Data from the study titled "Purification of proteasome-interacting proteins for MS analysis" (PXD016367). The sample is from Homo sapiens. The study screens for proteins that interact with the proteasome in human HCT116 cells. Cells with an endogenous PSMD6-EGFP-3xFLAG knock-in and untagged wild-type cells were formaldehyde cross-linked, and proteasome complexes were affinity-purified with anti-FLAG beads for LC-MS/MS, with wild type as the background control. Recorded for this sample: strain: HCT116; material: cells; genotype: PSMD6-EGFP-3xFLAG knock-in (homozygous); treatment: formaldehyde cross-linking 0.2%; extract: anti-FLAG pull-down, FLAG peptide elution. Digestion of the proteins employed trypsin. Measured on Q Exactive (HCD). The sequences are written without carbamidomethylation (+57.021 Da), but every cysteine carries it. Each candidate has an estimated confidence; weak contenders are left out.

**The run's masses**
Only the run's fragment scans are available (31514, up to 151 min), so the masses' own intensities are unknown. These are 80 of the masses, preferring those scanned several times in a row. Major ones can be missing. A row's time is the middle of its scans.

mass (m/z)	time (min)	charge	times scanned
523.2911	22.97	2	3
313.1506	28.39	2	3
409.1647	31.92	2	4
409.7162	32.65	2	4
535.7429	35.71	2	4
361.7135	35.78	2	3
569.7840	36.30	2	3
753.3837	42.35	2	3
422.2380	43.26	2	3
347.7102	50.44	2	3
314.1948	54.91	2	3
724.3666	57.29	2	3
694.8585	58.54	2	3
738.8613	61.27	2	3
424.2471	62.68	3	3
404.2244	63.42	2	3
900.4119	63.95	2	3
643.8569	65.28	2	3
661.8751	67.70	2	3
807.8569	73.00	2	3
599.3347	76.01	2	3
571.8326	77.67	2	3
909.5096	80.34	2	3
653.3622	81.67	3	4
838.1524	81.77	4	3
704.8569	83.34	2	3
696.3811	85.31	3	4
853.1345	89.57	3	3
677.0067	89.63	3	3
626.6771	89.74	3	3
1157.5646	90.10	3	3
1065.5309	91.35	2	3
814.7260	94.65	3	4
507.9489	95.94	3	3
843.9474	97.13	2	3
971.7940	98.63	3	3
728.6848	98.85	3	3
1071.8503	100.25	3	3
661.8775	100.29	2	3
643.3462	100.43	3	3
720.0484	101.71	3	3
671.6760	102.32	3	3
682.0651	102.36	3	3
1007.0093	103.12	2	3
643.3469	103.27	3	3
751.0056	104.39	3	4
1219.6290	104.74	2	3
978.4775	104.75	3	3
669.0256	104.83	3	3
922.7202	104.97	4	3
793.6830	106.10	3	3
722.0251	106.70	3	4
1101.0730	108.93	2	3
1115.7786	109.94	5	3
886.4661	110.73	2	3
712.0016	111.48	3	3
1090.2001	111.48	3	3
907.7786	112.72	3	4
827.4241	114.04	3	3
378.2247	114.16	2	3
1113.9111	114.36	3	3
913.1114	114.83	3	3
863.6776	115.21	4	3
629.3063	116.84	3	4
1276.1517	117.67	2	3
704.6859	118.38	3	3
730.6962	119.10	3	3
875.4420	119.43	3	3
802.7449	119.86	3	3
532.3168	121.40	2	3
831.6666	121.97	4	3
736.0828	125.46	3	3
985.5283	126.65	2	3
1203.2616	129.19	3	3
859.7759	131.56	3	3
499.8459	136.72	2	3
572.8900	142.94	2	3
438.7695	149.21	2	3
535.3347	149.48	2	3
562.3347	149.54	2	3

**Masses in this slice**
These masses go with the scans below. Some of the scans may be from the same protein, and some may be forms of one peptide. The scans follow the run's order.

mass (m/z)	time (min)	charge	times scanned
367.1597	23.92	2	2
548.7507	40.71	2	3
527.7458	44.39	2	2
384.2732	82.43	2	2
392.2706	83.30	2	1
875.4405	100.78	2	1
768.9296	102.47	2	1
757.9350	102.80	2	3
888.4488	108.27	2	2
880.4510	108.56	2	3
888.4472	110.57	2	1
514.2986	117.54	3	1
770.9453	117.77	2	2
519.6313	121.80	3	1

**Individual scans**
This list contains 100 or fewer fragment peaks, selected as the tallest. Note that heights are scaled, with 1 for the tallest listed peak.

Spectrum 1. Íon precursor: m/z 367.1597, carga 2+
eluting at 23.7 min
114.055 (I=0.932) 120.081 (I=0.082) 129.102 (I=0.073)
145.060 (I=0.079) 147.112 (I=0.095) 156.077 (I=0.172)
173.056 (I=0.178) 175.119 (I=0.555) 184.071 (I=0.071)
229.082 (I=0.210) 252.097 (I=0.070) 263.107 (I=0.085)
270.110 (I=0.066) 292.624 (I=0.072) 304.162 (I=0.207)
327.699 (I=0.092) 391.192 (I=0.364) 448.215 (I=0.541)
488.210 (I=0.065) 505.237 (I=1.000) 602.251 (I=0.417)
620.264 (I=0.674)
Best match: [Acetyl]-ADGGSER - 99%
Source protein: 26S proteasome non-ATPase regulatory subunit 12 (PSMD12, O00232)
Peaks accounted for: b1 114.055; int(GS) 145.060; int(DG) 173.056; y1 175.119; b2 229.082; y2 304.162; y3 391.192; y4 448.215; y5-17 488.210; y5 505.237; y6-18 602.251; y6 620.264

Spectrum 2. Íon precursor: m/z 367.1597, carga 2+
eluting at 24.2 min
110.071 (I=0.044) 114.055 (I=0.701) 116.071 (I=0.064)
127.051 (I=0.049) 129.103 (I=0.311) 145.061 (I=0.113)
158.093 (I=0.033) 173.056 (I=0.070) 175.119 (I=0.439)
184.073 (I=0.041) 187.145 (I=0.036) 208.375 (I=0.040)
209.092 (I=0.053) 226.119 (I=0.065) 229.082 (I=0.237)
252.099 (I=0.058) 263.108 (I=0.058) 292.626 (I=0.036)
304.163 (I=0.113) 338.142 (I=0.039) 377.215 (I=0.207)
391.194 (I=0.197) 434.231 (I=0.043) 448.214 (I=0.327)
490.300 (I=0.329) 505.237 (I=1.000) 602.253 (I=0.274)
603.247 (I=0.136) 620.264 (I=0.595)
The same precursor as scan 1. Shared peaks include scan 1's b1, b2, y1, y2, y3, y4, y5 and y6.
Best match: [Acetyl]-ADGGSER - 99%
Source protein: 26S proteasome non-ATPase regulatory subunit 12 (PSMD12, O00232)
Peaks accounted for: b1 114.055; int(GS-18) 127.051; int(GS) 145.061; y1-17 158.093; int(DG) 173.056; y1 175.119; b2 229.082; y2 304.163; y3 391.194; y4 448.214; y5 505.237; y6-18 602.253; y6 620.264

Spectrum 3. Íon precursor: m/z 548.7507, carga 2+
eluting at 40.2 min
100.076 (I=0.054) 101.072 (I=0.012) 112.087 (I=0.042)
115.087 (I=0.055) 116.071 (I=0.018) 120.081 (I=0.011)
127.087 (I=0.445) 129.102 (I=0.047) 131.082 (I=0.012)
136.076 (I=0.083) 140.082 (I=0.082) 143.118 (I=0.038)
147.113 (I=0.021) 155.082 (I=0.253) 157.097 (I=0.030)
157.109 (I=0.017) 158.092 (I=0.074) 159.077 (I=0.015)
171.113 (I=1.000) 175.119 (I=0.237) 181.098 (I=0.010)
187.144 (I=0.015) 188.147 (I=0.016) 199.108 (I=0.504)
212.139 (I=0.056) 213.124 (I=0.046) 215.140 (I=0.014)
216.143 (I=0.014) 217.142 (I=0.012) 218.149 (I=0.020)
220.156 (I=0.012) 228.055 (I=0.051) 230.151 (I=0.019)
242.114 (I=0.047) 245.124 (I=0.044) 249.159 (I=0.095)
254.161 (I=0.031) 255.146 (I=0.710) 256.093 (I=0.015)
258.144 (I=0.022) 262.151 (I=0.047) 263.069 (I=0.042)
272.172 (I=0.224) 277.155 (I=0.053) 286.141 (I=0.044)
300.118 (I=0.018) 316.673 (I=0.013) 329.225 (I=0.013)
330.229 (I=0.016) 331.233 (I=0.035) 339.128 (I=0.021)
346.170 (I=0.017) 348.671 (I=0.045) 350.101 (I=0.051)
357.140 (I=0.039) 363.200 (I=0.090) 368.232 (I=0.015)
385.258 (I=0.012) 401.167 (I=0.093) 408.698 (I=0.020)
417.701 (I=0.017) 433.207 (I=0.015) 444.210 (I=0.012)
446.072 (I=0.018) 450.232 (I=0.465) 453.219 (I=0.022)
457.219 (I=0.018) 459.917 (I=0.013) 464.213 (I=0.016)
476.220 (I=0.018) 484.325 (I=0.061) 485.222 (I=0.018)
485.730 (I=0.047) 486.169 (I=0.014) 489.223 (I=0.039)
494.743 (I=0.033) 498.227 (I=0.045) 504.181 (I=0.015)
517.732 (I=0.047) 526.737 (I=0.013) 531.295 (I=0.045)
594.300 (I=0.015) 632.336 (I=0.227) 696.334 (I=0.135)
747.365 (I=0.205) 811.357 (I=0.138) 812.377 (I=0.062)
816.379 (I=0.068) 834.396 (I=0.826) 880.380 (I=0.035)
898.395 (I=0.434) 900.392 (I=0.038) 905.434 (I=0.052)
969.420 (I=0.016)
Best match: [Delta:H(2)C(2)]-TASDM[Oxidation]VSTSR - 85%
Source protein: 26S proteasome non-ATPase regulatory subunit 12 (PSMD12, O00232)
Peaks accounted for: a1 100.076; immonium R-17 112.087; int(AS-28) 131.082; y1-18 157.109; y1-17 158.092; int(AS) 159.077; a2 171.113; y1 175.119; b2-18 181.098; b2 199.108; y2-17 245.124; a3 258.144; y2 262.151; int(DM[Oxidation]) 263.069; b3 286.141; y6-64(2+) 316.673; y3-17 346.170; y6(2+) 348.671; int(SDM[Oxidation]) 350.101; y3 363.200; b4 401.167; y4-17 433.207; y4 450.232; y9-64(2+) 453.219; y9-18(2+) 476.220; y9(2+) 485.222; y5-18 531.295; y6-64 632.336; y6 696.334; y7-64 747.365; y7 811.357; y8-64 834.396; y8-18 880.380; y8 898.395; y9-64 905.434

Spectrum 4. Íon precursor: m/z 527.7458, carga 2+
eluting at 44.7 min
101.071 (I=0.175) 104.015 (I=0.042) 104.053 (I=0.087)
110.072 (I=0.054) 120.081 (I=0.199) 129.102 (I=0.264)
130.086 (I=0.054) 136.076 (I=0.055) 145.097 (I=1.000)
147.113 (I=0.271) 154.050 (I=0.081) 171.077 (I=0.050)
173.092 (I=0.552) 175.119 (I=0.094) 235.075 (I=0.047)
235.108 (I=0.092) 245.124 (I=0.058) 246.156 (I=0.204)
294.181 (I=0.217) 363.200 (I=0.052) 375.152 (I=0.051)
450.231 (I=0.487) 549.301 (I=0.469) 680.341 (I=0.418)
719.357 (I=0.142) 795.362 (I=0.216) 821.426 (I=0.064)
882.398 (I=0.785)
Against scan 3, the neutral mass is about 42.01 Da lighter. The peaks in common include scan 3's y1, y3 and y4.
Best match: TASDMVSTSR - 99%
Source protein: 26S proteasome non-ATPase regulatory subunit 12 (PSMD12, O00232)
Peaks accounted for: immonium M 104.053; a2 145.097; b2 173.092; y1 175.119; y2-17 245.124; y3 363.200; b4 375.152; y4 450.231; y5 549.301; y6 680.341; y7 795.362; y8 882.398

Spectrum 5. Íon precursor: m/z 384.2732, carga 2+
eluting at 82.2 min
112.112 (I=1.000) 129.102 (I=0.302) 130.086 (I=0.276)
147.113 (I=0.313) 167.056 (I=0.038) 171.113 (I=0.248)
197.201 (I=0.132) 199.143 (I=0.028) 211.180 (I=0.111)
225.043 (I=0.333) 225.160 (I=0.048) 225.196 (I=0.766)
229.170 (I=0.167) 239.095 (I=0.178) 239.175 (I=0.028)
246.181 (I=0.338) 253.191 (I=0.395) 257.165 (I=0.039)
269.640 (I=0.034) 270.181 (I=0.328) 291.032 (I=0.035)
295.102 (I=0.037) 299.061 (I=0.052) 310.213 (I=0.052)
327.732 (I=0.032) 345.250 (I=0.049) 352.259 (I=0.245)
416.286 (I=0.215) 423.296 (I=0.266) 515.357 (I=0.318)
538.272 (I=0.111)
Best match: [Delta:H(2)C(2)]-ILVAVVK - 85%
Source protein: 26S proteasome non-ATPase regulatory subunit 12 (PSMD12, O00232)
Peaks accounted for: a1 112.112; y1-18 129.102; y1-17 130.086; y1 147.113; int(VA) 171.113; int(VV) 199.143; a2 225.196; y2 246.181; b2 253.191; int(VAV) 270.181; y3 345.250; b3 352.259; y4 416.286; b4 423.296; y5 515.357

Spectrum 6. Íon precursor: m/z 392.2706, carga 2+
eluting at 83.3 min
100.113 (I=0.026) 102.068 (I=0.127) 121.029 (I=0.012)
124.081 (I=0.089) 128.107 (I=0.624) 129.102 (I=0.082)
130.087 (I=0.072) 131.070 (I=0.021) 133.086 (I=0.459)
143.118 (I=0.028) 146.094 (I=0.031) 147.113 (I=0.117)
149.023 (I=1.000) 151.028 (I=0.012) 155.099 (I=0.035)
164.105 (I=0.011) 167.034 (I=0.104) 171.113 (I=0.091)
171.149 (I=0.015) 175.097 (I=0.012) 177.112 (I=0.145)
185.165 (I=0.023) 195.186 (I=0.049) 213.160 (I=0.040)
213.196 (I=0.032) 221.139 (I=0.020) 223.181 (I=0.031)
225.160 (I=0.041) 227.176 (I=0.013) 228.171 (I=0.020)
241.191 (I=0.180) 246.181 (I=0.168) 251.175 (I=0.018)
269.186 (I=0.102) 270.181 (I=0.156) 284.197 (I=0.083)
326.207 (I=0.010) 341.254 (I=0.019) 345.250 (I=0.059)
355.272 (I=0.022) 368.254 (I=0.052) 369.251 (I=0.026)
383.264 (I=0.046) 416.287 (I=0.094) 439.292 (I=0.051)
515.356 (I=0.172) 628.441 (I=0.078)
Against scan 5, this peptide measures about 15.99 Da heavier. Shared peaks include scan 5's y1, y2, y3, y4 and y5. Shifted by that mass: scan 5's b2 to 269.186, b3 to 368.254, b4 to 439.292.
Best match: [Acetyl]-ILVAVVK - 90%
Source protein: 26S proteasome non-ATPase regulatory subunit 12 (PSMD12, O00232)
Peaks accounted for: a1 128.107; y1-18 129.102; y1-17 130.087; y1 147.113; y2-18 228.171; a2 241.191; y2 246.181; b2-18 251.175; b2 269.186; int(VAV) 270.181; int(LVA) 284.197; y3 345.250; b3 368.254; int(VAVV) 369.251; parent-18(2+) 383.264; y4 416.287; b4 439.292; y5 515.356; y6 628.441

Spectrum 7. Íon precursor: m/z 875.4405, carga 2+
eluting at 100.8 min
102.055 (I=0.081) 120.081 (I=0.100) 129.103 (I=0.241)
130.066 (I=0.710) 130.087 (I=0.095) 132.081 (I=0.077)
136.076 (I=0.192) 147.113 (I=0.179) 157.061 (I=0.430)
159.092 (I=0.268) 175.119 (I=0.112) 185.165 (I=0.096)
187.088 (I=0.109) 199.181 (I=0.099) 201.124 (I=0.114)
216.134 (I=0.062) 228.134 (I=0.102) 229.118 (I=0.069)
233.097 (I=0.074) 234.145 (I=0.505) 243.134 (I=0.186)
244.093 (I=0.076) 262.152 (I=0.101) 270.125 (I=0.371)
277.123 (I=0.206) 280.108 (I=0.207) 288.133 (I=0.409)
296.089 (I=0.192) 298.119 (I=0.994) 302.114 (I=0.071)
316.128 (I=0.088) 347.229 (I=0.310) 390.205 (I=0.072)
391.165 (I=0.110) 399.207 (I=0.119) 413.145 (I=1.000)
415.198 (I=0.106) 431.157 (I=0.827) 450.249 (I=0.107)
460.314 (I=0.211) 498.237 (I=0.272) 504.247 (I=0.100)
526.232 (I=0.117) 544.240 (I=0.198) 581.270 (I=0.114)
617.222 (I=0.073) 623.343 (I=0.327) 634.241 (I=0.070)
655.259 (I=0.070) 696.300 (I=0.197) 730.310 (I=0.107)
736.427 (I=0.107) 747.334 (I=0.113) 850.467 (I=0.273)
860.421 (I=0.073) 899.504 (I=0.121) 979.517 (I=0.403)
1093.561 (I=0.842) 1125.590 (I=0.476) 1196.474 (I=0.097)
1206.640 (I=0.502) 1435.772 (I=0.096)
Best match: EWDLLNENIM[Dioxidation]LLSK - 90%
Source protein: 26S proteasome non-ATPase regulatory subunit 12 (PSMD12, O00232)
Peaks accounted for: a1 102.055; y1-18 129.103; y1-17 130.087; y1 147.113; immonium W 159.092; int(LS) 201.124; y2-18 216.134; int(LN) 228.134; int(DL) 229.118; y2 234.145; int(NE) 244.093; int(IM[Dioxidation]) 277.123; a2 288.133; b2-18 298.119; int(WD) 302.114; b2 316.128; y3 347.229; int(IM[Dioxidation]L) 390.205; int(NIM[Dioxidation]) 391.165; b3-18 413.145; int(WDL) 415.198; b3 431.157; y4 460.314; int(NIM[Dioxidation]L) 504.247; b4-18 526.232; b4 544.240; y5 623.343; y6 736.427; y7 850.467; y8 979.517; y9 1093.561; y10 1206.640

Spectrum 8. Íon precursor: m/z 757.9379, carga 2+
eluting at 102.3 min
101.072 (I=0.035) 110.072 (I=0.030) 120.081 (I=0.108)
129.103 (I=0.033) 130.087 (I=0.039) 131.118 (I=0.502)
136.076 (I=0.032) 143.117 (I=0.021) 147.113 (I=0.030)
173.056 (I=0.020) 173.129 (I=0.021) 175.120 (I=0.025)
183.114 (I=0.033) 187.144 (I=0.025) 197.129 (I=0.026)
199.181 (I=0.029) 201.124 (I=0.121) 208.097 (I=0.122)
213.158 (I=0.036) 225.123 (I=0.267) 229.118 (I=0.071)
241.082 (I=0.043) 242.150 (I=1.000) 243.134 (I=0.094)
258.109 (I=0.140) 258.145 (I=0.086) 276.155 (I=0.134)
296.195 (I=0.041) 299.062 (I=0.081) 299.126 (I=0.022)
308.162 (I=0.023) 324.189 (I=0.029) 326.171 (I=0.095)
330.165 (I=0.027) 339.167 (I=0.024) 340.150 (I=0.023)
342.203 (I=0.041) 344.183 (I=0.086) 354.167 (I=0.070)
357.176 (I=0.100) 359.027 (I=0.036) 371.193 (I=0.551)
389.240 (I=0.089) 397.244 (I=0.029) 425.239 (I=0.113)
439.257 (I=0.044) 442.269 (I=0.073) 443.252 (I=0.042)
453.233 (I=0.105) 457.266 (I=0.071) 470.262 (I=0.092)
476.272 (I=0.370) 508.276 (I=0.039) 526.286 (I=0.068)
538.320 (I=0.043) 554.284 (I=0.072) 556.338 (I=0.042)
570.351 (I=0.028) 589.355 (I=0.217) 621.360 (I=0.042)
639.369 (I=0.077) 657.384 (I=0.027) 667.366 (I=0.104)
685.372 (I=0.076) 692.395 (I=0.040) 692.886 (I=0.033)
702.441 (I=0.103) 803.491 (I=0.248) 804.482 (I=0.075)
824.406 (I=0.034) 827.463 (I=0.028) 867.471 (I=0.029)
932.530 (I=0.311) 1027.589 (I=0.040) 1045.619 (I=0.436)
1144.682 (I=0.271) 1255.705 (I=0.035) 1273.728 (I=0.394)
Best match: LQEVIETLLSLEK - 99%
Source protein: 26S proteasome non-ATPase regulatory subunit 12 (PSMD12, O00232)
Peaks accounted for: immonium Q 101.072; y1-18 129.103; y1-17 130.087; y1 147.113; int(LS-28) 173.129; int(LS-18) 183.114; int(LS) 201.124; int(VI) 213.158; b2-17 225.123; int(EV) 229.118; b2 242.150; int(IE) 243.134; int(QE) 258.109; y2-18 258.145; y2 276.155; int(IET-18) 326.171; int(SLE) 330.165; int(QEV-18) 339.167; int(EVI) 342.203; int(IET) 344.183; b3-17 354.167; int(QEV) 357.176; b3 371.193; y3 389.240; a4 442.269; int(VIET) 443.252; b4-17 453.233; int(IETL) 457.266; b4 470.262; y4 476.272; y5 589.355; y12-18(2+) 692.395; y12-17(2+) 692.886; y6 702.441; y7 803.491; y8 932.530; y9 1045.619; y10 1144.682; y11-18 1255.705; y11 1273.728

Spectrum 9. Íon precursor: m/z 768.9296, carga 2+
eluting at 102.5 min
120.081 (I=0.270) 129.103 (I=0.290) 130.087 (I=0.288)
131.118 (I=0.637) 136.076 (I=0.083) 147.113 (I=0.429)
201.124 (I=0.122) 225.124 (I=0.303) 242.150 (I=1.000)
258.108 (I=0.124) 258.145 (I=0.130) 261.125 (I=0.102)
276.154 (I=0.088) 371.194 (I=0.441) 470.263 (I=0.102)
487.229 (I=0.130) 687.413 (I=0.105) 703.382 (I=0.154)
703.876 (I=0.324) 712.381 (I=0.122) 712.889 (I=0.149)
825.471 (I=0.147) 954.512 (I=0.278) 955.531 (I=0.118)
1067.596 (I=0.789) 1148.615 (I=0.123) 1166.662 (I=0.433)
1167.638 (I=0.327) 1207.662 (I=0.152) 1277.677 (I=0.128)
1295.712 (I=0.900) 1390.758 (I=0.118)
Best match: none found

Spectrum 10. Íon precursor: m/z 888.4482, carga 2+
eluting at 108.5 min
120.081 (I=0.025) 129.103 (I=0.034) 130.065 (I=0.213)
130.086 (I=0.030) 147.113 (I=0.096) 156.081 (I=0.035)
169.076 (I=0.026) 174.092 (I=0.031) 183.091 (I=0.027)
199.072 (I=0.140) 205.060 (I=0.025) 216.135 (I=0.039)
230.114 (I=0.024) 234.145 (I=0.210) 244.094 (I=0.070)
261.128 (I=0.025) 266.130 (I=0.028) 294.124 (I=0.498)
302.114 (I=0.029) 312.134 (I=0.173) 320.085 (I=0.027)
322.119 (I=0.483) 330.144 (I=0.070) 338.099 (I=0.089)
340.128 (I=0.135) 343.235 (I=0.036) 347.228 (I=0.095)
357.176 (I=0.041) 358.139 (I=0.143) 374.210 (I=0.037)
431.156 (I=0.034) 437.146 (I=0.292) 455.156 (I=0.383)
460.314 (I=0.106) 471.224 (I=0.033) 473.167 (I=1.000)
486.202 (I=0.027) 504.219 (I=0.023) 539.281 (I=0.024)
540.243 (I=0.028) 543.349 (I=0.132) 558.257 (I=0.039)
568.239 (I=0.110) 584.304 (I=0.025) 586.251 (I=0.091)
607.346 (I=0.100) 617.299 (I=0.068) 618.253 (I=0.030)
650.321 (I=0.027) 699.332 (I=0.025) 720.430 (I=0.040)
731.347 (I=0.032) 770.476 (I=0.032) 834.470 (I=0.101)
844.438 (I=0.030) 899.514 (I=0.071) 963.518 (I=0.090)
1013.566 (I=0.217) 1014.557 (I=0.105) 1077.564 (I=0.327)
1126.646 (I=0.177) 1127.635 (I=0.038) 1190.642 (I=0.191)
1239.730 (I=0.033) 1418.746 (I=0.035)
Compared with scan 7, this peptide measures about 26.02 Da heavier. The peaks in common include scan 7's y1, y2, y3 and y4.
Best match: [Acetyl]-EWDLLNENIM[Oxidation]LLSK - 75%
Source protein: 26S proteasome non-ATPase regulatory subunit 12 (PSMD12, O00232), if the peptide is right
Peaks accounted for: y1-18 129.103; y1-17 130.086; y1 147.113; y2-18 216.135; y2 234.145; int(NE) 244.094; int(IM[Oxidation]) 261.128; int(WD) 302.114; a2 330.144; b2-18 340.128; y3 347.228; int(LNE) 357.176; b2 358.139; int(IM[Oxidation]L) 374.210; b3-18 455.156; y4 460.314; b3 473.167; y9(2+) 539.281; y5-64 543.349; a4 558.257; b4-18 568.239; b4 586.251; y5 607.346; b5 699.332; y6 720.430; y7-64 770.476; y7 834.470; y8-64 899.514; y8 963.518; y9-64 1013.566; y9 1077.564; y10-64 1126.646; y10 1190.642; y11-64 1239.730; y12 1418.746

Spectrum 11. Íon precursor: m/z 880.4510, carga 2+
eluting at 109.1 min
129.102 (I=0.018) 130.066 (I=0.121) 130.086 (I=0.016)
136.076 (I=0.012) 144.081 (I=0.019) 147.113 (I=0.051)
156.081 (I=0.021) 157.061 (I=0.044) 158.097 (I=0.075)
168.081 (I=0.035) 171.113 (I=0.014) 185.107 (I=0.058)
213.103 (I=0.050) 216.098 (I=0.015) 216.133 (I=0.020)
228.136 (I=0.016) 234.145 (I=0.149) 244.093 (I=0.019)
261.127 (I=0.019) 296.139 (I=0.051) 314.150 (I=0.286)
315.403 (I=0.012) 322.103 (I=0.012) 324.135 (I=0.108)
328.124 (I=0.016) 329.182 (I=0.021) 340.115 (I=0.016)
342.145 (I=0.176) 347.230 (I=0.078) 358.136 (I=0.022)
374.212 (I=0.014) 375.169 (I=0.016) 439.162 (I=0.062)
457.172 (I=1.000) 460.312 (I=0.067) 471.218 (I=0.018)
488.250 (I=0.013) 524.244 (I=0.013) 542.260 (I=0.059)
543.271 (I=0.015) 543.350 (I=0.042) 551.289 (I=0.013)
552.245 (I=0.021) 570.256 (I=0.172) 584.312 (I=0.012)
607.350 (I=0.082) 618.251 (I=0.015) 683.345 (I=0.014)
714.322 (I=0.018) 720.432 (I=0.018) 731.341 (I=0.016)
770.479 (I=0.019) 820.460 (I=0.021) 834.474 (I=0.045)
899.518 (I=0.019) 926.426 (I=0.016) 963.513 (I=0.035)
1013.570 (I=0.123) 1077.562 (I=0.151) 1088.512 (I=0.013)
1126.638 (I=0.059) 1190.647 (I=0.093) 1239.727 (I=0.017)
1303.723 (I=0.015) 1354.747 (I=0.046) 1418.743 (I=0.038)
Against scan 7, the neutral mass is about 10.02 Da heavier. Recurring here: scan 7's y1, y2, y3 and y4.
Best match: [Delta:H(2)C(2)]-EWDLLNENIM[Oxidation]LLSK - 85%
Source protein: 26S proteasome non-ATPase regulatory subunit 12 (PSMD12, O00232)
Peaks accounted for: y1-18 129.102; y1-17 130.086; y1 147.113; int(NE-28) 216.098; y2-18 216.133; int(LN) 228.136; y2 234.145; int(NE) 244.093; int(IM[Oxidation]) 261.127; a2 314.150; b2-18 324.135; b2 342.145; y3 347.230; int(NEN) 358.136; int(IM[Oxidation]L) 374.212; int(NIM[Oxidation]) 375.169; b3-18 439.162; b3 457.172; y4 460.312; int(LNEN) 471.218; int(NIM[Oxidation]L) 488.250; a4 542.260; y5-64 543.350; b4-18 552.245; b4 570.256; y5 607.350; b5 683.345; y6 720.432; y7-64 770.479; y7 834.474; y8-64 899.518; b7 926.426; y8 963.513; y9 1077.562; y10 1190.647; y11-64 1239.727; y11 1303.723; y12 1418.743

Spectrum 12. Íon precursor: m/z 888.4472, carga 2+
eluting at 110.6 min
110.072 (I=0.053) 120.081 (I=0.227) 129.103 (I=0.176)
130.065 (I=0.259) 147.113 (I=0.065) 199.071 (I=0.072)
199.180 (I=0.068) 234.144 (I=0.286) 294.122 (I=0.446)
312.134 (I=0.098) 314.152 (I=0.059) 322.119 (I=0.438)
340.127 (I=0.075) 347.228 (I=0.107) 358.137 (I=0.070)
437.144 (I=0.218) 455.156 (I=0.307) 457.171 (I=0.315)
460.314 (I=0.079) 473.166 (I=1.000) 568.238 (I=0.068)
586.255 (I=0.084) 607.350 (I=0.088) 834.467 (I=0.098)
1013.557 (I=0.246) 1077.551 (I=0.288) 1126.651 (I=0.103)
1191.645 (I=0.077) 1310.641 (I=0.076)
Compared with scan 11, this peptide measures about 15.99 Da heavier. Shared peaks include that scan's y1, y2, y3, y4, y5, y7 and y9. Moved by the same mass: scan 11's b2 to 358.137, b3 to 473.166, b4 to 586.255.
Best match: [Acetyl]-EWDLLNENIM[Oxidation]LLSK - 75%
Source protein: 26S proteasome non-ATPase regulatory subunit 12 (PSMD12, O00232), if the peptide is right
Peaks accounted for: y1-18 129.103; y1 147.113; y2 234.144; b2-18 340.127; y3 347.228; b2 358.137; b3-18 455.156; y4 460.314; b3 473.166; b4-18 568.238; b4 586.255; y5 607.350; y7 834.467; y9-64 1013.557; y9 1077.551; y10-64 1126.651

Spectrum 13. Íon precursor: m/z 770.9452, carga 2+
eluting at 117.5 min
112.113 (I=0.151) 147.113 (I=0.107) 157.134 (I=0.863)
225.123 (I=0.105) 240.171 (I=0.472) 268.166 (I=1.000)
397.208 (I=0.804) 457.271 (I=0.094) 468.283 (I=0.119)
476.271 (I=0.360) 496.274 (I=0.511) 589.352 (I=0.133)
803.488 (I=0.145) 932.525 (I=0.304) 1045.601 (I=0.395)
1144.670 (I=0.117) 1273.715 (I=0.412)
Compared with scan 8, this peptide measures about 26.01 Da heavier. Recurring here: scan 8's y1, y4, y5, y7, y8, y9, y10 and y11. Shifted by that mass: that scan's b2 to 268.166, b3 to 397.208, b4 to 496.274.
Best match: [Delta:H(2)C(2)]-LQEVIETLLSLEK - 85%
Source protein: 26S proteasome non-ATPase regulatory subunit 12 (PSMD12, O00232)
Peaks accounted for: a1 112.113; y1 147.113; a2 240.171; b2 268.166; b3 397.208; a4 468.283; y4 476.271; b4 496.274; y5 589.352; y7 803.488; y8 932.525; y9 1045.601; y10 1144.670; y11 1273.715

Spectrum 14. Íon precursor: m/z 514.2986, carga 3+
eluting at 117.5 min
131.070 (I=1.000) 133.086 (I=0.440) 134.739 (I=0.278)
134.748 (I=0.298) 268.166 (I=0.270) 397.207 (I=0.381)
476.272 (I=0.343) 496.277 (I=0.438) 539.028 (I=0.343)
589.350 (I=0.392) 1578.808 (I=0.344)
Best match: [Delta:H(2)C(2)]-LQEVIETLLSLEK - 40%
Source protein: 26S proteasome non-ATPase regulatory subunit 12 (PSMD12, O00232), if the peptide is right
Peaks accounted for: b2 268.166; b3 397.207; y4 476.272; b4 496.277; y5 589.350

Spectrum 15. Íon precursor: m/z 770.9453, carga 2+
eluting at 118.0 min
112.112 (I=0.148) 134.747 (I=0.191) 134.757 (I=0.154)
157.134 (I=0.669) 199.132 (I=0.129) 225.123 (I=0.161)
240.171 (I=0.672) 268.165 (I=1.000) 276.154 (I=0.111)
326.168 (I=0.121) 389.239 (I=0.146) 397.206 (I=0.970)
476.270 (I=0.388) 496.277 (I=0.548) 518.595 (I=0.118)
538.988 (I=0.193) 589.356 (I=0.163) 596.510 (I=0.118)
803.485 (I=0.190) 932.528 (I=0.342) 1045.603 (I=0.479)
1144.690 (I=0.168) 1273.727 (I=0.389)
Same precursor as scan 13. The peaks in common include scan 13's b4, y4, y5, y7, y8, y9, y10 and y11.
Best match: [Delta:H(2)C(2)]-LQEVIETLLSLEK - 85%
Source protein: 26S proteasome non-ATPase regulatory subunit 12 (PSMD12, O00232)
Peaks accounted for: a1 112.112; a2 240.171; b2 268.165; y2 276.154; y3 389.239; b3 397.206; y4 476.270; b4 496.277; y5 589.356; y7 803.485; y8 932.528; y9 1045.603; y10 1144.690; y11 1273.727

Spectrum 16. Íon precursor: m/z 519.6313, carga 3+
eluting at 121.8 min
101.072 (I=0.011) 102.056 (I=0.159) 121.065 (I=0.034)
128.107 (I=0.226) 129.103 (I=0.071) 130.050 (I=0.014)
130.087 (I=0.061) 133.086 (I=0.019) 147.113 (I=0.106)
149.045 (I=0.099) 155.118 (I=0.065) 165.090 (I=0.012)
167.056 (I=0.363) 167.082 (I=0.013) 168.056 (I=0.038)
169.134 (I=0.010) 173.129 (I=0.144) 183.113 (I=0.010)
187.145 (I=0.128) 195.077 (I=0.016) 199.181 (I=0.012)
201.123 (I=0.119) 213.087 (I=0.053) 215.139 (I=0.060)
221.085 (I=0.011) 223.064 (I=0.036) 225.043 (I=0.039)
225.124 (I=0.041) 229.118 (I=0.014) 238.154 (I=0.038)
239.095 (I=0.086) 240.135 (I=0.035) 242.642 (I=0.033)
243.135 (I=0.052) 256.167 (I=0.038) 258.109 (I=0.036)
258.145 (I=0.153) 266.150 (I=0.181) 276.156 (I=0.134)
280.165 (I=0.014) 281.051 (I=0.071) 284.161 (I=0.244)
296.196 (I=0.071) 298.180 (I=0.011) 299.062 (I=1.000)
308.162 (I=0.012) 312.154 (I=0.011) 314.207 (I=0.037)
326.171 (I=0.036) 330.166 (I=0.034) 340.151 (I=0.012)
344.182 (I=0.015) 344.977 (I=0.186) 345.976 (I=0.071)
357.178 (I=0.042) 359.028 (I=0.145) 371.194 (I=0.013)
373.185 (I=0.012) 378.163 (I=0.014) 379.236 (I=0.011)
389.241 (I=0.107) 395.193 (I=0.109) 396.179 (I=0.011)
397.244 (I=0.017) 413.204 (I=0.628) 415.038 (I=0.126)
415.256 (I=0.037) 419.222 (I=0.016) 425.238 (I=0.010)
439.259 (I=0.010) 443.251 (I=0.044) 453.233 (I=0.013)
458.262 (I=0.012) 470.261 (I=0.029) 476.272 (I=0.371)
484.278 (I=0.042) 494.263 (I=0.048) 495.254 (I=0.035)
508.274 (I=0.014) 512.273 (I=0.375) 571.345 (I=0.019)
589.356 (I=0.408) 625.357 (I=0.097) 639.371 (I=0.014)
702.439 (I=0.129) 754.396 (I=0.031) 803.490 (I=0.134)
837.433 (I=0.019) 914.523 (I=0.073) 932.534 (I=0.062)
Relative to scan 8, this peptide measures about 42.01 Da heavier. Recurring here: scan 8's y1, y2, y3, y4, y5, y6, y7 and y8. Shifted by that mass: that scan's b2 to 284.161, b3 to 413.204, b4 to 512.273.
Best match: [Acetyl]-LQEVIETLLSLEK - 85%
Source protein: 26S proteasome non-ATPase regulatory subunit 12 (PSMD12, O00232)
Peaks accounted for: immonium Q 101.072; immonium E 102.056; a1 128.107; y1-18 129.103; y1-17 130.087; y1 147.113; int(LS-28) 173.129; int(LS-18) 183.113; int(TL-28) 187.145; int(LS) 201.123; int(TL) 215.139; int(IE-18) 225.124; int(EV) 229.118; int(IE) 243.135; a2 256.167; int(QE) 258.109; y2-18 258.145; b2-18 266.150; y2 276.156; b2 284.161; int(LLS-18) 296.196; int(SLE-18) 312.154; int(LLS) 314.207; int(IET-18) 326.171; int(SLE) 330.166; int(IET) 344.182; int(QEV) 357.178; y3 389.241; b3-18 395.193; b3-17 396.179; b3 413.204; int(TLLS) 415.256; int(VIET) 443.251; y4-18 458.262; int(QEVI) 470.261; y4 476.272; a4 484.278; b4-18 494.263; b4 512.273; y5-18 571.345; y5 589.356; b5 625.357; y6 702.439; b6 754.396; y7 803.490; b7-18 837.433; y8-18 914.523; y8 932.534

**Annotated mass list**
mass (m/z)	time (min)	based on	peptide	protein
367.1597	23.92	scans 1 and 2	[Acetyl]-ADGGSER	PSMD12
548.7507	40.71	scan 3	[Delta:H(2)C(2)]-TASDM[Oxidation]VSTSR	PSMD12
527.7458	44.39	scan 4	TASDMVSTSR	PSMD12
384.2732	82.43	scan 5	[Delta:H(2)C(2)]-ILVAVVK	PSMD12
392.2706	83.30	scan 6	[Acetyl]-ILVAVVK	PSMD12
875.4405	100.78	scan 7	EWDLLNENIM[Dioxidation]LLSK	PSMD12
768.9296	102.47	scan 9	unknown	-
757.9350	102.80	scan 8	LQEVIETLLSLEK	PSMD12
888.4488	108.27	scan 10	[Acetyl]-EWDLLNENIM[Oxidation]LLSK (uncertain)	PSMD12, if the peptide is right
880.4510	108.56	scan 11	[Delta:H(2)C(2)]-EWDLLNENIM[Oxidation]LLSK	PSMD12
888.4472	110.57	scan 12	[Acetyl]-EWDLLNENIM[Oxidation]LLSK (uncertain)	PSMD12, if the peptide is right
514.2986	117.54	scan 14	[Delta:H(2)C(2)]-LQEVIETLLSLEK (only a guess)	PSMD12, if the peptide is right
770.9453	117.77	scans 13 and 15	[Delta:H(2)C(2)]-LQEVIETLLSLEK	PSMD12
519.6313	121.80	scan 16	[Acetyl]-LQEVIETLLSLEK	PSMD12

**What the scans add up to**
- Scans 1, 2, 3, 4, 5, 6, 7, 8, 11, 13, 15 and 16: 5 peptides of 26S proteasome non-ATPase regulatory subunit 12 (PSMD12, O00232). These scans cover residues 2-8, 40-52, 56-72 and 79-92 of its 456 residues. Scans 10, 12 and 14 may belong here too.